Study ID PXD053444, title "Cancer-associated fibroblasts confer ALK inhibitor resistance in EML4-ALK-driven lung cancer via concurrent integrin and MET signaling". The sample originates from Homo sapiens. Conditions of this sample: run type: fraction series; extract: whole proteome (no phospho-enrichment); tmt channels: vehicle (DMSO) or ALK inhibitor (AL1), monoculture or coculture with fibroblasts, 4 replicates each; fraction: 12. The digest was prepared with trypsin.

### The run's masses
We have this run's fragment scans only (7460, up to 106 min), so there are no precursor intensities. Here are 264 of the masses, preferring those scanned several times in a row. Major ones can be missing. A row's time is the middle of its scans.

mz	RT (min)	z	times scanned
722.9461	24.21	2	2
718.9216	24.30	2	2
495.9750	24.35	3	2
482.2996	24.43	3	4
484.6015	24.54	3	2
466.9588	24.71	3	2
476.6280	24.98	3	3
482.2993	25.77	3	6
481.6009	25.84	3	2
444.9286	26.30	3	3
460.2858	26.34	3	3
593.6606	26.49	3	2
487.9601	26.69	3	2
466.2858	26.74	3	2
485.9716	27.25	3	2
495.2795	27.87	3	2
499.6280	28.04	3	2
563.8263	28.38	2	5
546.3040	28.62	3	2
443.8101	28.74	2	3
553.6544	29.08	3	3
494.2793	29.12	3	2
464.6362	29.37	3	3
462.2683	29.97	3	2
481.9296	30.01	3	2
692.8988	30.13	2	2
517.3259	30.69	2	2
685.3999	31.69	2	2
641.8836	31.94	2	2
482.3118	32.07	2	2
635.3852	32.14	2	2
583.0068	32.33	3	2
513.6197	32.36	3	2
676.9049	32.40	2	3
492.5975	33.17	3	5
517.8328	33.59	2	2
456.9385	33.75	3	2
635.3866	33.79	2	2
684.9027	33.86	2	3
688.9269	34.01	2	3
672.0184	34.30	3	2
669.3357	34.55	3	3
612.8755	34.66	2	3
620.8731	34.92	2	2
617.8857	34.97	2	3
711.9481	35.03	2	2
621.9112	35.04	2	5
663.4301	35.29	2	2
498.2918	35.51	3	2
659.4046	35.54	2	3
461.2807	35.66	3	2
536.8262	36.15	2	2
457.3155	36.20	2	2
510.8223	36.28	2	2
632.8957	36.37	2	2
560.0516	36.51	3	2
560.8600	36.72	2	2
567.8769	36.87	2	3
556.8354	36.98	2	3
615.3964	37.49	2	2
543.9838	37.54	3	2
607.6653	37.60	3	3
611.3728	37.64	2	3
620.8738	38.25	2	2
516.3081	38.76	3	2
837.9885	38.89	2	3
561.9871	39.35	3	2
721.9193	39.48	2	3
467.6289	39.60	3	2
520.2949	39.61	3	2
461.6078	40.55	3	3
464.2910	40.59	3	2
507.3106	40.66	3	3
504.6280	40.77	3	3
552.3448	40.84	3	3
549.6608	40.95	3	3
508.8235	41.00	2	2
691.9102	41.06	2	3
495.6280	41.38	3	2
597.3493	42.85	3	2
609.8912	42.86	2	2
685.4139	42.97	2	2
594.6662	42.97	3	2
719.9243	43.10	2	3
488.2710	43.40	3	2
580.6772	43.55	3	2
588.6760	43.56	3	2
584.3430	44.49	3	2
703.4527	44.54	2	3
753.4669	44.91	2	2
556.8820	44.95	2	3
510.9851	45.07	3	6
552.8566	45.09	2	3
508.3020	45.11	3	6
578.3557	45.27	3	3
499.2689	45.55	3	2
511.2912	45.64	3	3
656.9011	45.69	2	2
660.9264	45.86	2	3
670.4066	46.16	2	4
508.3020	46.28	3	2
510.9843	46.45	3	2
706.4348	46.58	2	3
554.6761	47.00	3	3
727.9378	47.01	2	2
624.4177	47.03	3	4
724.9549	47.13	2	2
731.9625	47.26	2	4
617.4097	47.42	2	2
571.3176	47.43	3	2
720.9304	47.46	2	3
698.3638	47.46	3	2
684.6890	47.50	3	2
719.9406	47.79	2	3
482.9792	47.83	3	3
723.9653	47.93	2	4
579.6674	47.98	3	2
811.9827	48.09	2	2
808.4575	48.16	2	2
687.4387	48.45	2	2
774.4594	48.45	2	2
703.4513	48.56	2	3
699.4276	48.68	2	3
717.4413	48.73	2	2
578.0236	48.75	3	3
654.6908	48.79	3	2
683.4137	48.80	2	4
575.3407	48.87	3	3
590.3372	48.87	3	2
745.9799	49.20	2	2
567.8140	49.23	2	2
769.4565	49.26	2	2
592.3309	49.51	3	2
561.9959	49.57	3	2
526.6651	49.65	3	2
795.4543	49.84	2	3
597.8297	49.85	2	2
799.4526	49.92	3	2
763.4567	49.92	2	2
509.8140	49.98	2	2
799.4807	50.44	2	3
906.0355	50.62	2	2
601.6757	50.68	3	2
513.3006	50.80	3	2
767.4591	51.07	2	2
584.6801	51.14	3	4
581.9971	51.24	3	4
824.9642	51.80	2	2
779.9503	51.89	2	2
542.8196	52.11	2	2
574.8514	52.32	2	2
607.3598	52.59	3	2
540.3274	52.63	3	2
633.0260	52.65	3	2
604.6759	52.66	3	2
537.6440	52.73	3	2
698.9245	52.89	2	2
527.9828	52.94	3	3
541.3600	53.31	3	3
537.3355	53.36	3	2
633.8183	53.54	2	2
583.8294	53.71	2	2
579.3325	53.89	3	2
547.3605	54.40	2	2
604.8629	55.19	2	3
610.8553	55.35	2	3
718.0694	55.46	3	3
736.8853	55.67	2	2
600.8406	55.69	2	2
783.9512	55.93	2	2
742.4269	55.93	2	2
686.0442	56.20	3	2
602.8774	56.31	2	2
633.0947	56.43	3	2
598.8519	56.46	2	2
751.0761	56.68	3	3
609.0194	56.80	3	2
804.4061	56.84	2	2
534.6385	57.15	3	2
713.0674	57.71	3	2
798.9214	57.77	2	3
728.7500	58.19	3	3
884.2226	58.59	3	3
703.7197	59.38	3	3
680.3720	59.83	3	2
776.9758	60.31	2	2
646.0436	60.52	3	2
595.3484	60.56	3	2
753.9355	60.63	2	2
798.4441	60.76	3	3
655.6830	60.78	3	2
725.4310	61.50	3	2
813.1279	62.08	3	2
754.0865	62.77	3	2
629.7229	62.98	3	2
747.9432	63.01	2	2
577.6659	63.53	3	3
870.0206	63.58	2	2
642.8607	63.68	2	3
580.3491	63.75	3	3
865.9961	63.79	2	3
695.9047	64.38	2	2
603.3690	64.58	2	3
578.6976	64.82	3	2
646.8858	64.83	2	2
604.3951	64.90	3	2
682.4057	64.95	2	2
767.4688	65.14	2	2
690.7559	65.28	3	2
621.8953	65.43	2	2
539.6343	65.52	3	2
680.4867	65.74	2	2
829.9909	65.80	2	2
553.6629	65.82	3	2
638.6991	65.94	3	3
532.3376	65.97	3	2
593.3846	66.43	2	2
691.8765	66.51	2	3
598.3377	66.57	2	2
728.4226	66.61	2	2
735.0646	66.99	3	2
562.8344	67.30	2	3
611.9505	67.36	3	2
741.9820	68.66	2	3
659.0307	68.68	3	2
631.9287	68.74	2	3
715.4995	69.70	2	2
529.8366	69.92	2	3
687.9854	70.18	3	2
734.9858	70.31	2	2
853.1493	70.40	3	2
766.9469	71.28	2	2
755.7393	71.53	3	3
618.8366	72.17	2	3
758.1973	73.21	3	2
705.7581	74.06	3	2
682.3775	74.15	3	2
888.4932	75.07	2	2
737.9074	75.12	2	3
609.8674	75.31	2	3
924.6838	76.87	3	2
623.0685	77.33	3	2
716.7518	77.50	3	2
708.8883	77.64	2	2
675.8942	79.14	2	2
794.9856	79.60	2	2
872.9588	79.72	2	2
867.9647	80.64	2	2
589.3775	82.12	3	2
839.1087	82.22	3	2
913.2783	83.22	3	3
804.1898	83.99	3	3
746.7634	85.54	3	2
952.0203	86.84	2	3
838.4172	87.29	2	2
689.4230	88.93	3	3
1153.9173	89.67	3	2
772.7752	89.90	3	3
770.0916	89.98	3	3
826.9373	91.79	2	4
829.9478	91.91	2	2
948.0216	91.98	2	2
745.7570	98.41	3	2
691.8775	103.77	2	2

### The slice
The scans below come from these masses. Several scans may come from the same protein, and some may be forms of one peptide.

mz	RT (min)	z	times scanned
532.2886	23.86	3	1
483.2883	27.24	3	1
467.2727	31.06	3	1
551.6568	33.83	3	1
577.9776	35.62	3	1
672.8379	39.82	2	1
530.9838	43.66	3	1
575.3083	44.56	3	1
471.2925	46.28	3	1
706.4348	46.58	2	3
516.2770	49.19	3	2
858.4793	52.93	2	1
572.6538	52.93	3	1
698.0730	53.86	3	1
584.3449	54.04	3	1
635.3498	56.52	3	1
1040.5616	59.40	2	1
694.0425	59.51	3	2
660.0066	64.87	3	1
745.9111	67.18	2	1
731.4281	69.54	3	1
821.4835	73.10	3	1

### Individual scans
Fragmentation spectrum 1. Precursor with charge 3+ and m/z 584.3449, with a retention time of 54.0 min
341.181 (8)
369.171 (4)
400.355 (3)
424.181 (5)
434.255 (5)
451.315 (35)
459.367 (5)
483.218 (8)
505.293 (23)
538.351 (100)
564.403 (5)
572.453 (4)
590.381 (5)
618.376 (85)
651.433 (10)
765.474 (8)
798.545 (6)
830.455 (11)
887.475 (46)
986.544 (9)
Matched peaks: {"451.315": "y1", "538.351": "y2", "651.433": "y3", "765.474": "y4", "434.255": "b1", "505.293": "b2", "618.376": "b3", "830.455": "b5", "887.475": "b6", "986.544": "b7", "590.381": "a3", "483.218": "internal PDGVN"}
Ranking:
- [TMTpro]-EALPDGVNISK[TMTpro] (confidence 99%)
From: DNA polymerase epsilon subunit 3 (POLE3, Q9NRF9)

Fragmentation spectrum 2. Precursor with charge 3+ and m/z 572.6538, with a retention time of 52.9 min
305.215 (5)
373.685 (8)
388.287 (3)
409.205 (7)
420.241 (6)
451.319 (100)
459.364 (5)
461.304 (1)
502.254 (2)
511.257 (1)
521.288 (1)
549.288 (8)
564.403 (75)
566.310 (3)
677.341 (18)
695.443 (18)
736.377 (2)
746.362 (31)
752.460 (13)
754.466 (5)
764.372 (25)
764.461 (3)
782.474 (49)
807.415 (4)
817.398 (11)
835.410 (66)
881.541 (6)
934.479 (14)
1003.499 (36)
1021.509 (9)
Matched peaks: {"451.319": "y1", "564.403": "y2", "695.443": "y3", "782.474": "y4", "881.541": "y5", "420.241": "b1", "549.288": "b2", "677.341": "b3", "764.372": "b4", "835.410": "b5", "934.479": "b6", "1021.509": "b7", "764.461": "y4-H2O", "746.362": "b4-H2O", "817.398": "b5-H2O", "1003.499": "b7-H2O", "521.288": "a2", "736.377": "a4", "807.415": "a5", "305.215": "tag ion"}
Ranking:
- [TMTpro]-DEQSAVSMLK[TMTpro] (confidence 99%)
From: Spectrin beta chain, non-erythrocytic 1 (SPTBN1, Q01082)

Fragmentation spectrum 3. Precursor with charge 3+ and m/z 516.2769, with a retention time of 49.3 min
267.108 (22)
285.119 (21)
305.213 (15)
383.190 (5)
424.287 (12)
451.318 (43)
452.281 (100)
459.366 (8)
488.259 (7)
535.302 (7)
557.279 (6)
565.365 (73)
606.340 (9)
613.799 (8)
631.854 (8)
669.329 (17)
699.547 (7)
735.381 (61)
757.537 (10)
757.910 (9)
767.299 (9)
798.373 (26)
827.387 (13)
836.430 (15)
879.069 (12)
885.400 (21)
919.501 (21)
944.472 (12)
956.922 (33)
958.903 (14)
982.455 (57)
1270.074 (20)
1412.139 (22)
Matched peaks: {"285.119": "y2", "669.329": "y5", "798.373": "y6", "885.400": "y7", "982.455": "y8", "452.281": "b1", "565.365": "b2", "631.854": "b8^2", "267.108": "y2-H2O", "424.287": "a1", "305.213": "tag ion"}
Ranking:
- [TMTpro]-FLPSELRDEH (confidence 99%)
From: Talin-1 (TLN1, Q9Y490)

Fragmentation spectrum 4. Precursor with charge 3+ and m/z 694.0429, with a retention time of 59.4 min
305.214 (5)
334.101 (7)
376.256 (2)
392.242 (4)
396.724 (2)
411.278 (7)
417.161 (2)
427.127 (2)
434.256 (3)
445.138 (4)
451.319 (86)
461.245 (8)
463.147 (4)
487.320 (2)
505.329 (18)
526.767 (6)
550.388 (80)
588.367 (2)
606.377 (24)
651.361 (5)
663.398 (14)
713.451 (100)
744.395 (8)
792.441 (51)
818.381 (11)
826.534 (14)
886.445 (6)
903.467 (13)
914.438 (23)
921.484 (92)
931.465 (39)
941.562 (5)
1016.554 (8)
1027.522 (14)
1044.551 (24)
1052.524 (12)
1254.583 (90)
Matched peaks: {"451.319": "y1", "550.388": "y2", "713.451": "y3", "826.534": "y4", "941.562": "y5", "392.242": "b1", "505.329": "b2", "606.377": "b3", "663.398": "b4", "792.441": "b5", "921.484": "b6", "1052.524": "b7", "1254.583": "b9", "487.320": "b2-H2O", "588.367": "b3-H2O", "903.467": "b6-H2O", "417.161": "internal TGEE", "463.147": "internal EMSD", "305.214": "tag ion"}
Ranking:
- [TMTpro]-SITGEEMSDIYVK[TMTpro] (confidence 99%)
From: Myoferlin (MYOF, Q9NZM1)

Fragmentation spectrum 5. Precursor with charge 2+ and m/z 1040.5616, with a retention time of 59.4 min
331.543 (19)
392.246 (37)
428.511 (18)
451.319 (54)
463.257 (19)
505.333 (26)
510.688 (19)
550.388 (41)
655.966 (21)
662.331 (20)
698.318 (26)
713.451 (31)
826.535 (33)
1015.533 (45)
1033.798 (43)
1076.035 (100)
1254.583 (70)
The same neutral mass as scan 4, at another charge and at about the same time. Recurring here: scan 4's b1, b2, b9, y1, y2, y3 and y4.
Matched peaks: {"451.319": "y1", "550.388": "y2", "713.451": "y3", "826.535": "y4", "392.246": "b1", "505.333": "b2", "1254.583": "b9"}
Ranking:
- [TMTpro]-SITGEEMSDIYVK[TMTpro] (confidence 99%)
From: Myoferlin (MYOF, Q9NZM1)

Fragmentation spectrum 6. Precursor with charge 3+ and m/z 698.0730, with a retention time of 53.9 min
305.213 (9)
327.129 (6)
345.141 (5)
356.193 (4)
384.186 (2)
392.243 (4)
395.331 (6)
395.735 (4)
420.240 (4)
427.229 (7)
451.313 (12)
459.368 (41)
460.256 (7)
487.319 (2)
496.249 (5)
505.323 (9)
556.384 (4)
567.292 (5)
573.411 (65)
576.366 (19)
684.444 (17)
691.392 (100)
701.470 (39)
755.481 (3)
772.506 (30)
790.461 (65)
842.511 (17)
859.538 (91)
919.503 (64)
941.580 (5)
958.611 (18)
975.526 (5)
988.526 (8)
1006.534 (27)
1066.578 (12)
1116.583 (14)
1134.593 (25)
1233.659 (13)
Matched peaks: -
Ranking: not identified

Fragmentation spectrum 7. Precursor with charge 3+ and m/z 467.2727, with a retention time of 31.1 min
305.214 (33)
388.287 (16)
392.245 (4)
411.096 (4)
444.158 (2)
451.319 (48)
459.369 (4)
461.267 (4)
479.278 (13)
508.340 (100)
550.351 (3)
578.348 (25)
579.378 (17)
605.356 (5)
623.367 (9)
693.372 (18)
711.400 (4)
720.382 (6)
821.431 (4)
Matched peaks: {"451.319": "y1", "508.340": "y2", "579.378": "y3", "461.267": "y6^2", "392.245": "b1", "479.278": "b2", "578.348": "b3", "693.372": "b4", "821.431": "b5", "550.351": "a3", "305.214": "tag ion"}
Ranking:
- [TMTpro]-SSVDQAGK[TMTpro] (confidence 99%)
From: U3 small nucleolar ribonucleoprotein protein MPP10 (MPHOSPH10, O00566)

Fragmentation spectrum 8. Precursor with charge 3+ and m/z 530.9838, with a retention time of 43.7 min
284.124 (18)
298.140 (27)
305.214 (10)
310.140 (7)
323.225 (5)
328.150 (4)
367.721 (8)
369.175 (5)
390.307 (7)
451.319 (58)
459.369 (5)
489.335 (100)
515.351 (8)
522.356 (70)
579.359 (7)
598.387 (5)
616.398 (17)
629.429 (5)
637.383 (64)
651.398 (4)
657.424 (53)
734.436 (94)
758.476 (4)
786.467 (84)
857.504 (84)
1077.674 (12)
Matched peaks: {"451.319": "y1", "522.356": "y2", "637.383": "y3", "734.436": "y4", "367.721": "y4^2", "489.335": "b2", "657.424": "b4", "786.467": "b5", "857.504": "b6", "390.307": "a1", "629.429": "a4", "758.476": "a5", "284.124": "internal APD", "298.140": "internal PAE", "369.175": "internal APAE", "305.214": "tag ion"}
Ranking:
- [TMTpro]-IAPAEAPDAK[TMTpro] (confidence 99%)
From: Insulin-like growth factor 2 mRNA-binding protein 3 (IGF2BP3, O00425)

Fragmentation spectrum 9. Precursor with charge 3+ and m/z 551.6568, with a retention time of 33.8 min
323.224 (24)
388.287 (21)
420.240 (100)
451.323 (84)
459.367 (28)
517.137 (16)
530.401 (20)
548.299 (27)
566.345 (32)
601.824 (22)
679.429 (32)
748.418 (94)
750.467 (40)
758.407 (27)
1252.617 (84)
Matched peaks: {"451.323": "y1", "566.345": "y2", "679.429": "y3", "750.467": "y4", "420.240": "b1", "548.299": "b2", "601.824": "b8^2", "758.407": "b4-NH3"}
Ranking:
- [TMTpro]-DQARQALDK[TMTpro] (confidence 98%)
From: Insulin-like growth factor 2 mRNA-binding protein 3 (IGF2BP3, O00425)

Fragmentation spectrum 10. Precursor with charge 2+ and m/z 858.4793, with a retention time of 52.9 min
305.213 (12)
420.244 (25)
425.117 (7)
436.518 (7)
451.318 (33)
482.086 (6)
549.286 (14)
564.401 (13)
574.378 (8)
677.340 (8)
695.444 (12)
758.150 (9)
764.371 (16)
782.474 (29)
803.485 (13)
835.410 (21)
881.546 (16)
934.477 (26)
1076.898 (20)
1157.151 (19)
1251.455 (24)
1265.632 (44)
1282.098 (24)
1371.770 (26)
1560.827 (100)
The same neutral mass as scan 2, in a different charge state and at about the same time. The peaks in common include scan 2's b4, b5, b6, y1, y2, y3, y4 and y5.
Matched peaks: {"451.318": "y1", "564.401": "y2", "695.444": "y3", "782.474": "y4", "881.546": "y5", "420.244": "b1", "549.286": "b2", "677.340": "b3", "764.371": "b4", "835.410": "b5", "934.477": "b6", "1265.632": "b9", "305.213": "tag ion"}
Ranking:
- [TMTpro]-DEQSAVSMLK[TMTpro] (confidence 99%)
From: Spectrin beta chain, non-erythrocytic 1 (SPTBN1, Q01082)

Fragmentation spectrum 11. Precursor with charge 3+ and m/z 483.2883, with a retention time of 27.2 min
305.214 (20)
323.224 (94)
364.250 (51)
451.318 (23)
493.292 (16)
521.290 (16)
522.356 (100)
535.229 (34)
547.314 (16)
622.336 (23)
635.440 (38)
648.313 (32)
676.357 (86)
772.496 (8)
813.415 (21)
Matched peaks: {"451.318": "y1", "522.356": "y2", "635.440": "y3", "772.496": "y4", "547.314": "b2", "676.357": "b3", "813.415": "b4", "305.214": "tag ion"}
Ranking:
- [TMTpro]-NQEHIAK[TMTpro] (confidence 99%)
From: Inositol 1,4,5-trisphosphate-gated calcium channel ITPR3 (ITPR3, Q14573)

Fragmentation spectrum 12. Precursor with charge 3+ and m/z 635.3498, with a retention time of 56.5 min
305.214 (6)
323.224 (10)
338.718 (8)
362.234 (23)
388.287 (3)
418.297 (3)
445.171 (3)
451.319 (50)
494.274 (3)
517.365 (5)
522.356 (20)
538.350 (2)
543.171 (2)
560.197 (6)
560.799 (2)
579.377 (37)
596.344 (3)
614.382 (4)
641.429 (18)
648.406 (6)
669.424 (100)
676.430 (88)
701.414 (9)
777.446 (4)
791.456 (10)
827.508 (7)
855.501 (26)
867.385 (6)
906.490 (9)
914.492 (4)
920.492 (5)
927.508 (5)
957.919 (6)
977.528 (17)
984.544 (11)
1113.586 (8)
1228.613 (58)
Matched peaks: {"451.319": "y1", "522.356": "y2", "579.377": "y3", "676.430": "y4", "338.718": "y4^2", "791.456": "y5", "920.492": "y6", "362.234": "b1", "669.424": "b4", "855.501": "b5", "984.544": "b6", "1113.586": "b7", "1228.613": "b8", "641.429": "a4", "827.508": "a5", "445.171": "internal WEE", "494.274": "internal PPLW", "560.197": "internal WEED", "305.214": "tag ion"}
Ranking:
- [TMTpro]-GPPLWEEDPGAK[TMTpro] (confidence 99%)
From: Protein disulfide-isomerase A5 (PDIA5, Q14554)

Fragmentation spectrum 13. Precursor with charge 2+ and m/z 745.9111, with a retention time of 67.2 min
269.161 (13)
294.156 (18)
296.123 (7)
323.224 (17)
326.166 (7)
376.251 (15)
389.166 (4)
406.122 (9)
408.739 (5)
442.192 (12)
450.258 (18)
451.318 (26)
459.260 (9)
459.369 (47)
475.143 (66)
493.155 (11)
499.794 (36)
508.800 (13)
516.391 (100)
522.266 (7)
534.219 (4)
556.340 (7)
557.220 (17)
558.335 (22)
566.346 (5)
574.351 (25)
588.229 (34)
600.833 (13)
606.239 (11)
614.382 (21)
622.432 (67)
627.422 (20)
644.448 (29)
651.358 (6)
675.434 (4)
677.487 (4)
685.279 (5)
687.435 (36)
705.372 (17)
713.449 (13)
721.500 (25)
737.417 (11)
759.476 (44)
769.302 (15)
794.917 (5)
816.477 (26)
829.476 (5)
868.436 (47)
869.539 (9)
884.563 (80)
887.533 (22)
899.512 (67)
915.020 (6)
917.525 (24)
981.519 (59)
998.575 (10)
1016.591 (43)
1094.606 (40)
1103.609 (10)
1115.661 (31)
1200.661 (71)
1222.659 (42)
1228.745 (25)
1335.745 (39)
Matched peaks: {"269.161": "y2", "705.372": "b4", "868.436": "b5", "981.519": "b6", "1094.606": "b7", "1222.659": "b8", "1335.745": "b9"}
Ranking:
- [TMTpro]-DVDAYLLQLH (confidence 99%)
From: KATNB1-like protein 1 (KATNBL1, Q9H079)

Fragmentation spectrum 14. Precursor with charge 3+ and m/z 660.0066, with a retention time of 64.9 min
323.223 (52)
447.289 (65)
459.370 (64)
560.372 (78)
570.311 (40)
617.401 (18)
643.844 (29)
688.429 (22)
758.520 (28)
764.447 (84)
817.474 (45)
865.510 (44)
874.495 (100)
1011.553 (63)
Matched peaks: {"447.289": "b2", "560.372": "b3", "688.429": "b4", "817.474": "b5", "874.495": "b6", "1011.553": "b7", "570.311": "b8^2", "643.844": "b9^2"}
Ranking:
- [TMTpro]-AALQEGHQFLC[Carbamidomethyl]SIEA (confidence 99%)
From: Bis(5'-nucleosyl)-tetraphosphatase [asymmetrical] (NUDT2, P50583)

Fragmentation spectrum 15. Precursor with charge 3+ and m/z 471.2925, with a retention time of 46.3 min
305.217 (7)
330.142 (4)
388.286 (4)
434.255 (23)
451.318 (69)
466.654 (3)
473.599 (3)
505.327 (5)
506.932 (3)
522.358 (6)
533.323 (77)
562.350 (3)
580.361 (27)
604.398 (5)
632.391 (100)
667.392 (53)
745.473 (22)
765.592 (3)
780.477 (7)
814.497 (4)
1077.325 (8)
Matched peaks: {"451.318": "y1", "580.361": "y2", "667.392": "y3", "780.477": "y4", "434.255": "b1", "533.323": "b2", "632.391": "b3", "745.473": "b4", "562.350": "y2-H2O", "814.497": "b5-H2O", "505.327": "a2", "604.398": "a3"}
Ranking:
- [TMTpro]-EVVLSEK[TMTpro] (confidence 90%)

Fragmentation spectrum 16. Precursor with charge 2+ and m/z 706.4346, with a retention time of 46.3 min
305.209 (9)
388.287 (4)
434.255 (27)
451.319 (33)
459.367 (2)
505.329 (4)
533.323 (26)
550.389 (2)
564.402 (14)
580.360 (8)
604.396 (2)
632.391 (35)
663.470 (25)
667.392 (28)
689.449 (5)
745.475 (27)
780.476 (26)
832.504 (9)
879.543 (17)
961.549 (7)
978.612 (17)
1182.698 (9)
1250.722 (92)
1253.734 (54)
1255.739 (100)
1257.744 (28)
Same neutral mass as scan 15, in a different charge state and at about the same time. Shared peaks include scan 15's b1, b2, b3, b4, y1, y2, y3 and y4.
Matched peaks: {"451.319": "y1", "580.360": "y2", "667.392": "y3", "780.476": "y4", "879.543": "y5", "978.612": "y6", "434.255": "b1", "533.323": "b2", "632.391": "b3", "745.475": "b4", "832.504": "b5", "961.549": "b6", "505.329": "a2", "604.396": "a3"}
Ranking:
- [TMTpro]-EVVLSEK[TMTpro] (confidence 90%)

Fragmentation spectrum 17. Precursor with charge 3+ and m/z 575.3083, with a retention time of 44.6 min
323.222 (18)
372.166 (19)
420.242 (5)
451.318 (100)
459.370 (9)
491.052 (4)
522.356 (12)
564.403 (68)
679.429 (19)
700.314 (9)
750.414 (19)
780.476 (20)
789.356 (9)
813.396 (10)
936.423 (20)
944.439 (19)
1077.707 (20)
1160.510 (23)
Matched peaks: {"451.318": "y1", "564.403": "y2", "679.429": "y3", "780.476": "y4", "750.414": "y10^2", "372.166": "b3", "700.314": "b6", "813.396": "b7", "944.439": "b8", "1160.510": "b10"}
Ranking:
- SHFGRDLMTDLK[TMTpro] (confidence 99%)
From: Annexin A6 (ANXA6, P08133)

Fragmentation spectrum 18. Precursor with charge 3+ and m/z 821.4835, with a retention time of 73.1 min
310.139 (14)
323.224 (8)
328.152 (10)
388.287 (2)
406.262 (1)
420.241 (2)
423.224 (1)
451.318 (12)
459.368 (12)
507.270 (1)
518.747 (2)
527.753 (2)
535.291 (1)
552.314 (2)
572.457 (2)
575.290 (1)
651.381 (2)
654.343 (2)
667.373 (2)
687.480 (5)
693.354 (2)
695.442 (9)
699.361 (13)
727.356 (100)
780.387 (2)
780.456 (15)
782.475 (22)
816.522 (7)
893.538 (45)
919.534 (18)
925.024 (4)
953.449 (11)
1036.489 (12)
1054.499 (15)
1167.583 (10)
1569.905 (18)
Matched peaks: {"451.318": "y1", "695.442": "y3", "782.475": "y4", "919.534": "y5", "1569.905": "y12", "406.262": "b1", "667.373": "b3", "780.456": "b4", "893.538": "b5", "552.314": "internal PAVGLN"}
Ranking:
- [TMTpro]-TFNLIPAVGLNVHSMLK[TMTpro] (confidence 99%)
From: Large ribosomal subunit protein uL4m (MRPL4, Q9BYD3)

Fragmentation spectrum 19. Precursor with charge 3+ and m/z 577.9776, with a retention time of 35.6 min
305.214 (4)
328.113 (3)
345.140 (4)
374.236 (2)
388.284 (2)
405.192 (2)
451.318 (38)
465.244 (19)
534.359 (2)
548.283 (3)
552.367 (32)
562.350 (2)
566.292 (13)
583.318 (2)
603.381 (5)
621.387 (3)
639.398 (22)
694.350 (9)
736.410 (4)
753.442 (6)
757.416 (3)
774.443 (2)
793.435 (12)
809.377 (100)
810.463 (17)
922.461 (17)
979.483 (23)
Matched peaks: {"451.318": "y1", "552.367": "y2", "639.398": "y3", "753.442": "y4", "810.463": "y5", "465.244": "b1", "566.292": "b2", "694.350": "b3", "809.377": "b4", "922.461": "b5", "979.483": "b6", "534.359": "y2-H2O", "621.387": "y3-H2O", "736.410": "y4-NH3", "793.435": "y5-NH3", "548.283": "b2-H2O", "345.140": "internal TQD", "305.214": "tag ion"}
Ranking:
- [TMTpro]-C[Carbamidomethyl]TQDLGNSTK[TMTpro] (confidence 99%)
From: Talin-1 (TLN1, Q9Y490)

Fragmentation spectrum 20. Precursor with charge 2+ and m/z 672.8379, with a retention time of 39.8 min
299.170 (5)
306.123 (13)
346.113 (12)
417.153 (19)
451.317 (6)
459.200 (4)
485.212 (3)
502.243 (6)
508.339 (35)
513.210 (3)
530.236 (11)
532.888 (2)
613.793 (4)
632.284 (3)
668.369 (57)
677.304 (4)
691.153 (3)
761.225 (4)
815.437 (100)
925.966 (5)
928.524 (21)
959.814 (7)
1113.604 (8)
Matched peaks: {"451.317": "y1", "508.339": "y2", "668.369": "y3", "815.437": "y4", "928.524": "y5", "1113.604": "y7", "417.153": "b4", "530.236": "b5", "677.304": "b6", "513.210": "b5-NH3", "502.243": "a5", "299.170": "internal GQI", "459.200": "internal C[Carbamidomethyl]GQI"}
Ranking:
- AC[Carbamidomethyl]GQIFC[Carbamidomethyl]GK[TMTpro] (confidence 99%)
From: Hepatocyte growth factor-regulated tyrosine kinase substrate (HGS, O14964)

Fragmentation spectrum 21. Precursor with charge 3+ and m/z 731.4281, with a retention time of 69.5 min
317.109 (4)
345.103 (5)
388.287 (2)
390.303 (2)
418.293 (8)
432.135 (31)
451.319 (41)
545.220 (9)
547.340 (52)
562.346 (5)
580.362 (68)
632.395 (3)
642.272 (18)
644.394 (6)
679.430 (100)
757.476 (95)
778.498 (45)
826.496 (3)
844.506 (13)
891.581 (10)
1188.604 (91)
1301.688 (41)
Matched peaks: {"451.319": "y1", "580.362": "y2", "679.430": "y3", "778.498": "y4", "891.581": "y5", "418.293": "b1", "547.340": "b2", "644.394": "b3", "757.476": "b4", "844.506": "b5", "1188.604": "b8", "1301.688": "b9", "562.346": "y2-H2O", "826.496": "b5-H2O", "390.303": "a1", "317.109": "internal SND", "345.103": "internal NDD", "432.135": "internal SNDD", "642.272": "internal PISNDD"}
Ranking:
- [TMTpro]-LEPISNDDLLVVEK[TMTpro] (confidence 99%)
From: Myoferlin (MYOF, Q9NZM1)

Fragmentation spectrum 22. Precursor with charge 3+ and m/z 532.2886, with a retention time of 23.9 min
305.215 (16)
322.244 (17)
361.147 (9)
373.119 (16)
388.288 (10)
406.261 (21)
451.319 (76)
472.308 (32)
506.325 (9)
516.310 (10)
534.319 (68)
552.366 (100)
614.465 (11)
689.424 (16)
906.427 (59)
Matched peaks: {"451.319": "y1", "552.366": "y2", "689.424": "y3", "406.261": "b1", "534.319": "b2", "906.427": "b5", "516.310": "b2-H2O", "506.325": "a2", "373.119": "internal PC[Carbamidomethyl]D", "305.215": "tag ion"}
Ranking:
- [TMTpro]-TQPC[Carbamidomethyl]DHTK[TMTpro] (confidence 99%)
From: CCN family member 1 (CCN1, O00622)

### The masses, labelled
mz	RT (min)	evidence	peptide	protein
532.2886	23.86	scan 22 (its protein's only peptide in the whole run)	[TMTpro]-TQPC[Carbamidomethyl]DHTK[TMTpro]	CCN1 (rests on one peptide)
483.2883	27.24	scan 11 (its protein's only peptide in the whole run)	[TMTpro]-NQEHIAK[TMTpro]	ITPR3 (rests on one peptide)
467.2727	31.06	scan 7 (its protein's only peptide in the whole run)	[TMTpro]-SSVDQAGK[TMTpro]	MPHOSPH10 (rests on one peptide)
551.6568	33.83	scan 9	[TMTpro]-DQARQALDK[TMTpro]	IGF2BP3
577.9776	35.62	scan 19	[TMTpro]-C[Carbamidomethyl]TQDLGNSTK[TMTpro]	TLN1
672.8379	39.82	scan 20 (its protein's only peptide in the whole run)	AC[Carbamidomethyl]GQIFC[Carbamidomethyl]GK[TMTpro]	HGS (rests on one peptide)
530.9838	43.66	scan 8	[TMTpro]-IAPAEAPDAK[TMTpro]	IGF2BP3
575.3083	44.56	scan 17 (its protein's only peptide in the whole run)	SHFGRDLMTDLK[TMTpro]	ANXA6 (rests on one peptide)
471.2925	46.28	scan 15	[TMTpro]-EVVLSEK[TMTpro]	-
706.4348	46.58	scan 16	[TMTpro]-EVVLSEK[TMTpro]	-
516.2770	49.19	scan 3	[TMTpro]-FLPSELRDEH	TLN1
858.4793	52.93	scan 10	[TMTpro]-DEQSAVSMLK[TMTpro]	SPTBN1
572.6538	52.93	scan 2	[TMTpro]-DEQSAVSMLK[TMTpro]	SPTBN1
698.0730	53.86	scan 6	unassigned	-
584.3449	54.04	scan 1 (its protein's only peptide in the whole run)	[TMTpro]-EALPDGVNISK[TMTpro]	POLE3 (rests on one peptide)
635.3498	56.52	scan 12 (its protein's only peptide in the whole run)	[TMTpro]-GPPLWEEDPGAK[TMTpro]	PDIA5 (rests on one peptide)
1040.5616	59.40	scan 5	[TMTpro]-SITGEEMSDIYVK[TMTpro]	MYOF
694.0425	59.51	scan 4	[TMTpro]-SITGEEMSDIYVK[TMTpro]	MYOF
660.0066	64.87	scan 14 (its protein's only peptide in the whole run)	[TMTpro]-AALQEGHQFLC[Carbamidomethyl]SIEA	NUDT2 (rests on one peptide)
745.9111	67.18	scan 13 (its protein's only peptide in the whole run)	[TMTpro]-DVDAYLLQLH	KATNBL1 (rests on one peptide)
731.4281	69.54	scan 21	[TMTpro]-LEPISNDDLLVVEK[TMTpro]	MYOF
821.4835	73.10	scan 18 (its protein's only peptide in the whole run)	[TMTpro]-TFNLIPAVGLNVHSMLK[TMTpro]	MRPL4 (rests on one peptide)

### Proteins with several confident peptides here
- Scans 3 and 19: 2 peptides of Talin-1 (TLN1, Q9Y490). These scans cover residues 1087-1096 and 2532-2541 of its 2541 residues.
- Scans 4, 5 and 21: 2 peptides of Myoferlin (MYOF, Q9NZM1). These scans cover residues 554-567 and 1806-1818 of its 2061 residues.
- Scans 8 and 9: 2 peptides of Insulin-like growth factor 2 mRNA-binding protein 3 (IGF2BP3, O00425). These scans cover residues 130-138 and 441-450 of its 579 residues.